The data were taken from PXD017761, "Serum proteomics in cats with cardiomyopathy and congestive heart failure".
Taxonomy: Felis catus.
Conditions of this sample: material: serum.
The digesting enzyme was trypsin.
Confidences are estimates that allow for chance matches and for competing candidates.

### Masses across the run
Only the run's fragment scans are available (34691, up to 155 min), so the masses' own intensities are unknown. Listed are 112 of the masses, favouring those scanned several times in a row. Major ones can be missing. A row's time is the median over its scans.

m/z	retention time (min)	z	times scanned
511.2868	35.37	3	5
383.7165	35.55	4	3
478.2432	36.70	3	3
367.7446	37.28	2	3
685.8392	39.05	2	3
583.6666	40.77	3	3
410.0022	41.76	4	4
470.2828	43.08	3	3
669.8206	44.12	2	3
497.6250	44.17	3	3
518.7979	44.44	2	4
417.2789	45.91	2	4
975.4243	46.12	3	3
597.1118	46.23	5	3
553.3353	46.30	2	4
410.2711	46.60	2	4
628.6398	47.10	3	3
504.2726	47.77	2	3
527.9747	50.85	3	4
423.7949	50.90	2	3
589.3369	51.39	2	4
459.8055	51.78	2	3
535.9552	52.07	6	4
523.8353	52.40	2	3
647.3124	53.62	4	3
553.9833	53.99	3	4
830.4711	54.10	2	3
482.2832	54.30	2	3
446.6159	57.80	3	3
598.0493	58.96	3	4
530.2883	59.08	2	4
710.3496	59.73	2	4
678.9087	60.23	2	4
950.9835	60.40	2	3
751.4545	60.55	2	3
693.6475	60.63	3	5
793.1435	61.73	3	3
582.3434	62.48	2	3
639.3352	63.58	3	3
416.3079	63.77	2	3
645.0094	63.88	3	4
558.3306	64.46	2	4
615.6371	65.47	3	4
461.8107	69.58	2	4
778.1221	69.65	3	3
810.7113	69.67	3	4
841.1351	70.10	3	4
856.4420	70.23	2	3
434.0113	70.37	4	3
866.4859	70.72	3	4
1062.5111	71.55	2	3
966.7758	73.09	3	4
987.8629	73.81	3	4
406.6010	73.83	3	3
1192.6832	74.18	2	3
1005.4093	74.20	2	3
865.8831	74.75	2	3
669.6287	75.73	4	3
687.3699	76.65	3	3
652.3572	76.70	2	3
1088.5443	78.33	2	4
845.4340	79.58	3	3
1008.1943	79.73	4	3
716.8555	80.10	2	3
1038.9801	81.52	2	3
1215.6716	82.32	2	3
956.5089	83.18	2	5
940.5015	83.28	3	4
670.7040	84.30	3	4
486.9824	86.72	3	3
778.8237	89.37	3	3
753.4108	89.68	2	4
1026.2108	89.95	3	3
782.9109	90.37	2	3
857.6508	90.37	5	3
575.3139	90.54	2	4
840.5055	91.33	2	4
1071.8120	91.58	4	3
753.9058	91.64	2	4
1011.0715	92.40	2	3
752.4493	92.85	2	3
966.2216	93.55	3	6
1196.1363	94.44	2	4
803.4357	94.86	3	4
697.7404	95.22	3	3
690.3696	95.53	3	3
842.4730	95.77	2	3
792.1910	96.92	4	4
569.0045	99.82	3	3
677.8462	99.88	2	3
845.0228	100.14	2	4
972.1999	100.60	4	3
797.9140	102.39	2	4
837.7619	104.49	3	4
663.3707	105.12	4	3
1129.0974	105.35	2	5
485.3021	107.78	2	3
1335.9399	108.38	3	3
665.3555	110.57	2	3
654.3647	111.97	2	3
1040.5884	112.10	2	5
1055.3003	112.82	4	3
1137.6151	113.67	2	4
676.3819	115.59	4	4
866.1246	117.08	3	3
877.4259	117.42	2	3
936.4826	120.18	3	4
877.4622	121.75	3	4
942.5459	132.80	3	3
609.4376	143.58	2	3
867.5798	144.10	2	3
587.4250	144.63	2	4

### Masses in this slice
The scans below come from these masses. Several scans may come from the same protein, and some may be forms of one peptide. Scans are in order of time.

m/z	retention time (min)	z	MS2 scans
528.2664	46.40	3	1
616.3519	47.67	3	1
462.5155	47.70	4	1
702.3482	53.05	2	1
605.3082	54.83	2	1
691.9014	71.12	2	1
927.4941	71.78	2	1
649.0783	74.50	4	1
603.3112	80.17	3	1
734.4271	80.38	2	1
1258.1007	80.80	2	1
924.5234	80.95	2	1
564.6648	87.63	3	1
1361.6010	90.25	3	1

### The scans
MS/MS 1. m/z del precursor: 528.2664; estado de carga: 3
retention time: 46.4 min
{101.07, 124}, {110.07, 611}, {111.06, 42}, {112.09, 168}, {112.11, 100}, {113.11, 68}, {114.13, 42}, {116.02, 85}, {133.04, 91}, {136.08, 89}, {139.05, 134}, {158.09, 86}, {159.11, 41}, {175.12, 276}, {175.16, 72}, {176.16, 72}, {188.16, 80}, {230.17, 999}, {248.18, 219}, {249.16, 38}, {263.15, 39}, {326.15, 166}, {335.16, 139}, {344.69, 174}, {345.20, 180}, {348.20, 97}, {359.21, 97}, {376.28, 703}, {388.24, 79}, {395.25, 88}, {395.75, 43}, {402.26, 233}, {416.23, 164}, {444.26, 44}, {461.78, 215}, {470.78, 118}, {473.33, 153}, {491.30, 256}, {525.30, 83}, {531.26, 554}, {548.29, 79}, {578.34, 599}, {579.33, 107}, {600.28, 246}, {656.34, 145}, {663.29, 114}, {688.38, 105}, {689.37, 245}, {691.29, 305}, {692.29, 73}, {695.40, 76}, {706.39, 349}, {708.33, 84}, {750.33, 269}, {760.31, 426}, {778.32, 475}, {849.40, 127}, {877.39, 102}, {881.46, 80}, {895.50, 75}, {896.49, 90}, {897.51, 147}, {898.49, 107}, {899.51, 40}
Possible sequences:
- (tmt)-EGDC(cam)SVQSDK(tmt) - 99%
Peak identities:
immonium Q: 101.07
immonium C(cam): 133.04
intact tag: 230.17
y4-H2O^2: 344.69
b1: 359.21
y1: 376.28
a2: 388.24
b2: 416.23
y2: 491.30
b3: 531.26
y3: 578.34
a4: 663.29
y4-H2O: 688.38
y4-NH3: 689.37
b4: 691.29
y4: 706.39
a5: 750.33
b5-H2O: 760.31
b5: 778.32
a6: 849.40
b6: 877.39

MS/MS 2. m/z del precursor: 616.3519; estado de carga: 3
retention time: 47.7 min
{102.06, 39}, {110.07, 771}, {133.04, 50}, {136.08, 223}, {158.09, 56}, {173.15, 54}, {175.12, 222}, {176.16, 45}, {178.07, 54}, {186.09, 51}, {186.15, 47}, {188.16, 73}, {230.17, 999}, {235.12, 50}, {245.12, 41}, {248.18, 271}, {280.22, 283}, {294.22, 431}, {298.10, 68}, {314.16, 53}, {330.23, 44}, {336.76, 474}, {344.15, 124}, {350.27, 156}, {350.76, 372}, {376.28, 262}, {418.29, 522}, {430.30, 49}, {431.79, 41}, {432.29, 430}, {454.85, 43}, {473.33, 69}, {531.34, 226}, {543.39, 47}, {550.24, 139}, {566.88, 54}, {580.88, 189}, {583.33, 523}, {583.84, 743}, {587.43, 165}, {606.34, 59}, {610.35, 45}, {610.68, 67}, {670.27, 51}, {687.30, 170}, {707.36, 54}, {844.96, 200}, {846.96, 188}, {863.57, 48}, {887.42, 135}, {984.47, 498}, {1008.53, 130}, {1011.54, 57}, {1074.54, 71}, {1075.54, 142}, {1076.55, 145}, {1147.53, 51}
Possible sequences:
- (tmt)-K(tmt)IYPTVHC(cam)QSR - 99%
Peak identities:
immonium H: 110.07
immonium C(cam): 133.04
immonium Y: 136.08
y1-NH3: 158.09
y1: 175.12
intact tag: 230.17
y2-NH3: 245.12
b1^2: 294.22
internal HC(cam): 298.10
y5^2: 344.15
b2^2: 350.76
b3^2: 432.29
b5^2: 531.34
y4: 550.24
b6^2: 580.88
b1: 587.43
prec-H2O^3: 610.35
prec-NH3^3: 610.68
y5-NH3: 670.27
y5: 687.30
b3: 863.57
y7: 887.42
y8: 984.47
y9: 1147.53

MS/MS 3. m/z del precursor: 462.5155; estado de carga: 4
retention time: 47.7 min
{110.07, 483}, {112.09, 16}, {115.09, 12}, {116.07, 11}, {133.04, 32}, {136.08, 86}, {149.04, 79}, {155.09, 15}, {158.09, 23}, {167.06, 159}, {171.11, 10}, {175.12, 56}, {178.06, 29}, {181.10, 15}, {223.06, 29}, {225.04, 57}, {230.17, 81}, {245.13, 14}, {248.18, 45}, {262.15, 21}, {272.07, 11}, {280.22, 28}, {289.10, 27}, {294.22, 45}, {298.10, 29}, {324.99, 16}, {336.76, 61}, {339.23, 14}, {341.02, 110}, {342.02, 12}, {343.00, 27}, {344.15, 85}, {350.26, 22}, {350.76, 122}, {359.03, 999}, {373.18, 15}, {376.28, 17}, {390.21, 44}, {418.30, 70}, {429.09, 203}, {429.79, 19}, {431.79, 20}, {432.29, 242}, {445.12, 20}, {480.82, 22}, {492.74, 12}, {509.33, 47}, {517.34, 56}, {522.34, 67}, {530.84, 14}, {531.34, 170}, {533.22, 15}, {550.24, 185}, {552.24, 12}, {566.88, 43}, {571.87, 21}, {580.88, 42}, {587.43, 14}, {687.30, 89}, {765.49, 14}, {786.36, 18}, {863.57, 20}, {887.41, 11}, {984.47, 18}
The same neutral mass as scan 2, in a different charge state and at about the same time. The peaks in common include that scan's b3^2, b5^2, b6^2, y1, y4, y5, y5^2 and y8.
Possible sequences:
- (tmt)-K(tmt)IYPTVHC(cam)QSR - 99%
Peak identities:
immonium H: 110.07
immonium R-NH3: 112.09
immonium C(cam): 133.04
immonium Y: 136.08
y1-NH3: 158.09
y1: 175.12
intact tag: 230.17
y2-NH3: 245.13
y2: 262.15
internal C(cam)Q: 289.10
b1^2: 294.22
internal HC(cam): 298.10
y5^2: 344.15
b2^2: 350.76
y3-NH3: 373.18
y3: 390.21
b3^2: 432.29
b4^2: 480.82
y8^2: 492.74
b5-H2O^2: 522.34
b5^2: 531.34
y4-NH3: 533.22
y4: 550.24
b6-H2O^2: 571.87
b6^2: 580.88
b1: 587.43
y5: 687.30
y6: 786.36
b3: 863.57
y8: 984.47

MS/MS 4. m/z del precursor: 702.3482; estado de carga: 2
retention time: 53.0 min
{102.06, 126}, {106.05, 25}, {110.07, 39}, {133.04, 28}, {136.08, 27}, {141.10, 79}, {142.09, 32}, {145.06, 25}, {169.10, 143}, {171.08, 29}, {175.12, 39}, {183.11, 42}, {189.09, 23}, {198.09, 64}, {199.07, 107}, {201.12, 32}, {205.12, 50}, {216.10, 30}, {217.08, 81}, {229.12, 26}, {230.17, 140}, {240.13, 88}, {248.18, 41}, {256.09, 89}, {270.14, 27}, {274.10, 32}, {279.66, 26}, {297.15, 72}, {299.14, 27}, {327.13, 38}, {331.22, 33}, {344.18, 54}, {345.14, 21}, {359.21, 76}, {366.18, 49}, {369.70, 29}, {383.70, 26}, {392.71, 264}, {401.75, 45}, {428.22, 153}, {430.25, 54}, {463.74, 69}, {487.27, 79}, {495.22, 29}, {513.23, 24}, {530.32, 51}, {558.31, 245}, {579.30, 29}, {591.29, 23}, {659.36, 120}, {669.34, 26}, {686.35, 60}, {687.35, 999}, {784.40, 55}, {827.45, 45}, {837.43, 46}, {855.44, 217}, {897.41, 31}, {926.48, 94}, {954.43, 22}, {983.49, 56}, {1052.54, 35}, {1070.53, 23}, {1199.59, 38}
Possible sequences:
- (tmt)-EAGAEPAAGSEVS - 99%
Peak identities:
immonium E: 102.06
y1: 106.05
internal PA-CO: 141.10
internal GS: 145.06
internal PA: 169.10
internal SE-CO: 189.09
internal AGS-H2O: 198.09
internal SE-H2O: 199.07
internal EV-CO: 201.12
y2: 205.12
internal AGS: 216.10
internal SE: 217.08
internal EV: 229.12
intact tag: 230.17
internal PAA: 240.13
internal GSE-H2O: 256.09
internal GSE: 274.10
internal PAAG: 297.15
a1: 331.22
internal AGSE: 345.14
b1: 359.21
b2: 430.25
b3: 487.27
internal PAAGSE: 513.23
a4: 530.32
b4: 558.31
a5: 659.36
b5-H2O: 669.34
b5: 687.35
b6: 784.40
a7: 827.45
b7-H2O: 837.43
b7: 855.44
b8: 926.48
b9: 983.49
b10-H2O: 1052.54
b10: 1070.53
b11: 1199.59

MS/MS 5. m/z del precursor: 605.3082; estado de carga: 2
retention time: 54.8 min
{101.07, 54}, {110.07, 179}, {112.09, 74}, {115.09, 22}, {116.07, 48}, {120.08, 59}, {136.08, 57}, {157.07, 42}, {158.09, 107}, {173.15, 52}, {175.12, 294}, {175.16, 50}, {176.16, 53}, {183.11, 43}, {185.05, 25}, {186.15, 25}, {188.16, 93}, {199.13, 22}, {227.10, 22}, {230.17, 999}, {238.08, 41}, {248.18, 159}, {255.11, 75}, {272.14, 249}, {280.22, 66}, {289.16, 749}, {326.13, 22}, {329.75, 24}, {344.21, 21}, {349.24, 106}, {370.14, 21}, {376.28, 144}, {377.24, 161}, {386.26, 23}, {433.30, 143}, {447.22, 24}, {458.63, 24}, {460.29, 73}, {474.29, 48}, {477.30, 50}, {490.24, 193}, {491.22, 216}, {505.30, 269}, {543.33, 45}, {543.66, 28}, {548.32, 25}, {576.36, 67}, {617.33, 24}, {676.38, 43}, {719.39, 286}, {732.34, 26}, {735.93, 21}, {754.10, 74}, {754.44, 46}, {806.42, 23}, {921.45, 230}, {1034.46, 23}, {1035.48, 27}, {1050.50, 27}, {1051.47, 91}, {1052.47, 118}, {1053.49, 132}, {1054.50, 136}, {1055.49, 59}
Possible sequences: no reliable match

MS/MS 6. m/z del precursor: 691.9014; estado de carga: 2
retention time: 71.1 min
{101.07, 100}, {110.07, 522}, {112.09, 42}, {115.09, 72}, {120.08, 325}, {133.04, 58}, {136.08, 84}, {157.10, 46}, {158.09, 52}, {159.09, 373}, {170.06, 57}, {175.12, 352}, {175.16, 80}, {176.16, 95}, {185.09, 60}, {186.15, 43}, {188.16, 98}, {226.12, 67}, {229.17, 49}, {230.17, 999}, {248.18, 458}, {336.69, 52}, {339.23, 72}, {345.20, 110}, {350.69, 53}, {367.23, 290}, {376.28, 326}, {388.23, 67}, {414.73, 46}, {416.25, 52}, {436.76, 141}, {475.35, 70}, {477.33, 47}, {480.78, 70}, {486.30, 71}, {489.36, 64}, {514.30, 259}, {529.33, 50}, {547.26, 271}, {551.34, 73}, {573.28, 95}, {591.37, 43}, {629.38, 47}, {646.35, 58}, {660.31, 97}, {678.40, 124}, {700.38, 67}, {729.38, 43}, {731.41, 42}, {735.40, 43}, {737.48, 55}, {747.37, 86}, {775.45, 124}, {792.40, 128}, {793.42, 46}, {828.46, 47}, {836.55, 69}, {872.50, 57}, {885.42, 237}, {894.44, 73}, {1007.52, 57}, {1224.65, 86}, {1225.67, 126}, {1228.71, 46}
Possible sequences:
- (tmt)-DSDVTFIK(tmt) - 99%
Peak identities:
immonium F: 120.08
intact tag: 230.17
b1: 345.20
y1: 376.28
y2: 489.36
b3: 547.26
y4: 737.48
b5: 747.37
y5: 836.55
b6: 894.44
b7: 1007.52

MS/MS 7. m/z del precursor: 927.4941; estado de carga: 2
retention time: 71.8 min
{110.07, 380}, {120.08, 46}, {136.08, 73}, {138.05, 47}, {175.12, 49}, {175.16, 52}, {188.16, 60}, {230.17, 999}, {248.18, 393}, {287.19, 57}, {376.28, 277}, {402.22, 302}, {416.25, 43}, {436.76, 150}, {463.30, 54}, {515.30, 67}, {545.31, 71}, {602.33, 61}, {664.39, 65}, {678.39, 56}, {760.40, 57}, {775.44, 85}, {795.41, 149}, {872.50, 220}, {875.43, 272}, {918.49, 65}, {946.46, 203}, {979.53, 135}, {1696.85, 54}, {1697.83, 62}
Possible sequences: none found

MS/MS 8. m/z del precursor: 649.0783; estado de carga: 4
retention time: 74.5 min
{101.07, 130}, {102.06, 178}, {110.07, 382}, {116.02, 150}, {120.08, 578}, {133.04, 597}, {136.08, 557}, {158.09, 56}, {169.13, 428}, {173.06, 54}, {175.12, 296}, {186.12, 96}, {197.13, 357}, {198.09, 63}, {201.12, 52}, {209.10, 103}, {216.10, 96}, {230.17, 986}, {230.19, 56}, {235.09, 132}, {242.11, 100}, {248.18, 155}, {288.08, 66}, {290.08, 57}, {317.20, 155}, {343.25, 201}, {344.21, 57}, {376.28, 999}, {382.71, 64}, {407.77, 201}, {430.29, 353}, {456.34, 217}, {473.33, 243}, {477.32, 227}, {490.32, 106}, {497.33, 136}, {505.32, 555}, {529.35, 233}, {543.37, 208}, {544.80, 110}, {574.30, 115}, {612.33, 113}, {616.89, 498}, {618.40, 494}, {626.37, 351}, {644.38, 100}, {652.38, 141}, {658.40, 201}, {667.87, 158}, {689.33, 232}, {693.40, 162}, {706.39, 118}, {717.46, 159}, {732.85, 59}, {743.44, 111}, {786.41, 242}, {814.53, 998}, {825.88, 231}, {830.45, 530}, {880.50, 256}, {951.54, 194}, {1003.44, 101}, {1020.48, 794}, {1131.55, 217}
Possible sequences:
- (tmt)-SLLN(deam)GDIGEC(cam)TDHAHVDLQLR - 99%
Peak identities:
immonium Q: 101.07
immonium E: 102.06
immonium H: 110.07
immonium C(cam): 133.04
y1-NH3: 158.09
y1: 175.12
intact tag: 230.17
internal N(deam)GD: 288.08
b1: 317.20
b2: 430.29
y4: 529.35
b3: 543.37
y9^2: 544.80
y5-H2O: 626.37
y5: 644.38
b4: 658.40
y12^2: 732.85
y6: 743.44
y14^2: 825.88
b6: 830.45
y7: 880.50
y8: 951.54

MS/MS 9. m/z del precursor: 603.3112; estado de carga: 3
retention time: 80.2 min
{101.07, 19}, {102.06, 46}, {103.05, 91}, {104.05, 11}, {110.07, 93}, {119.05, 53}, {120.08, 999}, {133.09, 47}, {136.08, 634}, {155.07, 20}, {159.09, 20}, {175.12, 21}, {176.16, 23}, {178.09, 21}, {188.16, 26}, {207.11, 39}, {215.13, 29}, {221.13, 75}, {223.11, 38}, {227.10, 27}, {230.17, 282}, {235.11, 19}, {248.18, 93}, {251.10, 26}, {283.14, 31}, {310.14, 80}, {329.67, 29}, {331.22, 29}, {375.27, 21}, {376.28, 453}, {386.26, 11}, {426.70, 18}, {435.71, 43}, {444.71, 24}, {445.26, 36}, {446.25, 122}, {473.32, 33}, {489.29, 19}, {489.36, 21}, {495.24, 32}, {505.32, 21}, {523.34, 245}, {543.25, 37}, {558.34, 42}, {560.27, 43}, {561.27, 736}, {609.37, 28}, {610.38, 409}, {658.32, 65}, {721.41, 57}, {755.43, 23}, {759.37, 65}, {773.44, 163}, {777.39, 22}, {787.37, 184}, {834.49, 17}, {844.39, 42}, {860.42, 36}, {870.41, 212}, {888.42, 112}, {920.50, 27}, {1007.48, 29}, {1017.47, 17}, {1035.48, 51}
Possible sequences:
- (tmt)-TDDPETFYSFK(tmt) - 99%
Peak identities:
immonium E: 102.06
immonium F: 120.08
immonium Y: 136.08
internal SF-CO: 207.11
internal YS-CO: 223.11
internal PE: 227.10
intact tag: 230.17
internal SF: 235.11
internal YS: 251.10
b1: 331.22
y1: 376.28
b2: 446.25
y2: 523.34
b3: 561.27
y3: 610.38
b4: 658.32
y4-H2O: 755.43
a5: 759.37
y4: 773.44
b5: 787.37
a6: 860.42
b6-H2O: 870.41
b6: 888.42
y5: 920.50
b7-H2O: 1017.47
b7: 1035.48

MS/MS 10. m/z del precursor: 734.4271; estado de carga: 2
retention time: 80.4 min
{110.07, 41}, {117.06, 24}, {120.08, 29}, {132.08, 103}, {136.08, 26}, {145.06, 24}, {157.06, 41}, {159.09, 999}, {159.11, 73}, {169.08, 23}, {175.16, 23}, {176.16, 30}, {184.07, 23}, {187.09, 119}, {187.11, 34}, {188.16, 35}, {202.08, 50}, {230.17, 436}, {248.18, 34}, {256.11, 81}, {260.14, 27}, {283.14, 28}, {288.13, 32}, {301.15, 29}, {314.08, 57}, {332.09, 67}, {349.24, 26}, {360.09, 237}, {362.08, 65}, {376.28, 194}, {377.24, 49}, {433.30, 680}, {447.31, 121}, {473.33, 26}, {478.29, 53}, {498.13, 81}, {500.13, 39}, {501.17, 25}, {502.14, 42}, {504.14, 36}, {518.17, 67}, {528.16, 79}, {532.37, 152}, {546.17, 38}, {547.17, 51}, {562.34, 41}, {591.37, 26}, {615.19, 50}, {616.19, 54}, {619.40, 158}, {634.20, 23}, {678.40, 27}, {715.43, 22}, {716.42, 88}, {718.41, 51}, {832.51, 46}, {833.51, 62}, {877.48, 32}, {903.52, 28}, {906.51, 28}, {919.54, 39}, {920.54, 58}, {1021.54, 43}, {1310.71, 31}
Possible sequences:
- (tmt)-FTISIDN(deam)AK(tmt) - 90%
Peak identities:
immonium F: 120.08
intact tag: 230.17
a1: 349.24
y1: 376.28
b1: 377.24
y2: 447.31
b2: 478.29
y3: 562.34
b3: 591.37
b4: 678.40
y6: 877.48
b6: 906.51
b7: 1021.54

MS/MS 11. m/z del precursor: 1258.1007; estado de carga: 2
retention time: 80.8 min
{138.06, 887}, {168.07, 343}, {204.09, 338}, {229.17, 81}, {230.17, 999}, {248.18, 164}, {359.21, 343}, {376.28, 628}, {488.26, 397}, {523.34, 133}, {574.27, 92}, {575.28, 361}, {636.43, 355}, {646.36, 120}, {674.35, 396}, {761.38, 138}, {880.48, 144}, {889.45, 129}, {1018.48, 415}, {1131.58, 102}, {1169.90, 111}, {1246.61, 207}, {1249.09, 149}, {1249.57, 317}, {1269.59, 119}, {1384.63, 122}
Possible sequences:
- (tmt)-EESVSQEIDC(cam)NDEDLFK(tmt) - 99%
Peak identities:
intact tag: 230.17
b1: 359.21
y1: 376.28
b2: 488.26
y2: 523.34
b3: 575.28
y3: 636.43
a4: 646.36
b4: 674.35
b5: 761.38
y5: 880.48
b6: 889.45
b7: 1018.48
b8: 1131.58
b9: 1246.61
prec-H2O^2: 1249.09
prec-NH3^2: 1249.57
y8: 1269.59
y9: 1384.63

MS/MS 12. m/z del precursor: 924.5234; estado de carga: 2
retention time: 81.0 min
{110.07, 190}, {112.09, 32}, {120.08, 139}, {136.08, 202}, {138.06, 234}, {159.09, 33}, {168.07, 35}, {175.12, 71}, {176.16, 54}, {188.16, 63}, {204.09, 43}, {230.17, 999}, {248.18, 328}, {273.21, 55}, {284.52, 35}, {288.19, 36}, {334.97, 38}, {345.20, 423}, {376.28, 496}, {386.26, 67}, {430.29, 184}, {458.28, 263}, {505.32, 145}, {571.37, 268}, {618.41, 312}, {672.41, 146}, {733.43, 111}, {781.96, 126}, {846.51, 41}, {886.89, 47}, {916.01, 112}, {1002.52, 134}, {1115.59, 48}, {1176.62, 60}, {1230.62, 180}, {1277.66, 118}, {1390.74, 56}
Possible sequences:
- (tmt)-DILTSNEIDIEK(tmt) - 99%
Peak identities:
intact tag: 230.17
b1: 345.20
y1: 376.28
a2: 430.29
b2: 458.28
y2: 505.32
b3: 571.37
y3: 618.41
b4: 672.41
y4: 733.43
y5: 846.51
prec-NH3^2: 916.01
b7: 1002.52
b8: 1115.59
y8: 1176.62
b9: 1230.62
y9: 1277.66
y10: 1390.74

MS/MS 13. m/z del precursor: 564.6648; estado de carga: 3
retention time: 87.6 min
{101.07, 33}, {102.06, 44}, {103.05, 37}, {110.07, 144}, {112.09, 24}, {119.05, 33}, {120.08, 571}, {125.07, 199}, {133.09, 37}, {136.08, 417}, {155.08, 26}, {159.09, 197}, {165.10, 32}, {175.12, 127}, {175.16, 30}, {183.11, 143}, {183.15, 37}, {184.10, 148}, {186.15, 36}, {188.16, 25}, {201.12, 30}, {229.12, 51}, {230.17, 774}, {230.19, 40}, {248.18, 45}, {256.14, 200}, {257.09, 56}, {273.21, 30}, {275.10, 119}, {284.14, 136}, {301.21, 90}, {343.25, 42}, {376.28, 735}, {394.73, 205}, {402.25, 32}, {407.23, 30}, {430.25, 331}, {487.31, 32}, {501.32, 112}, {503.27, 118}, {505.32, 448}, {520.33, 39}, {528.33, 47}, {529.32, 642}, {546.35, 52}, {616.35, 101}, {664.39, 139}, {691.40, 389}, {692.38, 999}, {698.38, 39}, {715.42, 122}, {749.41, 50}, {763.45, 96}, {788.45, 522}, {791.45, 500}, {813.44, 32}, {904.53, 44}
Possible sequences:
- (tmt)-AEVYVIPWEK(tmt) - 99%
Peak identities:
immonium E: 102.06
immonium Y: 136.08
immonium W: 159.09
internal EV-CO: 201.12
internal EV: 229.12
intact tag: 230.17
internal PW-CO: 256.14
a1: 273.21
internal PW: 284.14
b1: 301.21
y1: 376.28
y4^2: 394.73
a2: 402.25
b2: 430.25
y2-H2O: 487.31
a3: 501.32
y2: 505.32
b3: 529.32
a4: 664.39
y3: 691.40
b4: 692.38
a5: 763.45
y4: 788.45
b5: 791.45
b6: 904.53

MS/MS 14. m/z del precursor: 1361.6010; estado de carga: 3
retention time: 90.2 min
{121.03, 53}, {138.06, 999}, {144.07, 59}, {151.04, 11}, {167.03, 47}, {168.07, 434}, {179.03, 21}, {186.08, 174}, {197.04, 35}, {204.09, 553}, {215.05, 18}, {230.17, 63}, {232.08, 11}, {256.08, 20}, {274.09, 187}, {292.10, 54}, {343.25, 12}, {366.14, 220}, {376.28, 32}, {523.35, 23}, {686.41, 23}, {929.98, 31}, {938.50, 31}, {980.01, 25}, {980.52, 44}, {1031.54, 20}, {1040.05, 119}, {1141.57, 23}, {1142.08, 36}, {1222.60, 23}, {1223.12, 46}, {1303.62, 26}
Possible sequences:
- (tmt)-LNAENN(HexNAc4Hex5NeuAc2)GTFYFK(tmt) via the M+2 peak - 90%
Peak identities:
HexNAc fragment: 138.06
HexNAc fragment: 144.07
HexNAc-2H2O: 168.07
HexNAc-H2O: 186.08
HexNAc: 204.09
intact tag: 230.17
NeuAc-H2O: 274.09
NeuAc: 292.10
b1: 343.25
HexHexNAc: 366.14
y1: 376.28
y2: 523.35
y3: 686.41
Y0^2: 938.50
Y1^2: 1040.05
Y2^2: 1141.57
Y3^2: 1222.60
Y4^2: 1303.62

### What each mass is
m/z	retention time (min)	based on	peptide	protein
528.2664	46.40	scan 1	(tmt)-EGDC(cam)SVQSDK(tmt)	KNG1
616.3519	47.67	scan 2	(tmt)-K(tmt)IYPTVHC(cam)QSR	KNG1
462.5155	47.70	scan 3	(tmt)-K(tmt)IYPTVHC(cam)QSR	KNG1
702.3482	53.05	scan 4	(tmt)-EAGAEPAAGSEVS	KNG1
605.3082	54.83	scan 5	unlabelled	-
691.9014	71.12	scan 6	(tmt)-DSDVTFIK(tmt)	Complement C5 (A0ABI7X0N2)
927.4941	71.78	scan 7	unlabelled	-
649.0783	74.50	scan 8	(tmt)-SLLN(deam)GDIGEC(cam)TDHAHVDLQLR	KNG1
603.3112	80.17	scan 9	(tmt)-TDDPETFYSFK(tmt)	KNG1
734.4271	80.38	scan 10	(tmt)-FTISIDN(deam)AK(tmt)	IgH variable region (A0A291NGY3)
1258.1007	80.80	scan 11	(tmt)-EESVSQEIDC(cam)NDEDLFK(tmt)	KNG1
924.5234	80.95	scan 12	(tmt)-DILTSNEIDIEK(tmt)	CREG1
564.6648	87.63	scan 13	(tmt)-AEVYVIPWEK(tmt)	KNG1
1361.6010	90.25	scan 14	(tmt)-LNAENN(HexNAc4Hex5NeuAc2)GTFYFK(tmt) via the M+2 peak	KNG1

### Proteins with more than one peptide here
- Scans 1, 2, 3, 4, 8, 9, 11, 13 and 14: 8 peptides of Cystatin kininogen-type domain-containing protein (KNG1, A0ABI7ZF99). These scans cover residues 19-35, 65-75, 80-89, 220-240, 289-300, 353-373 and 415-427 of its 427 residues.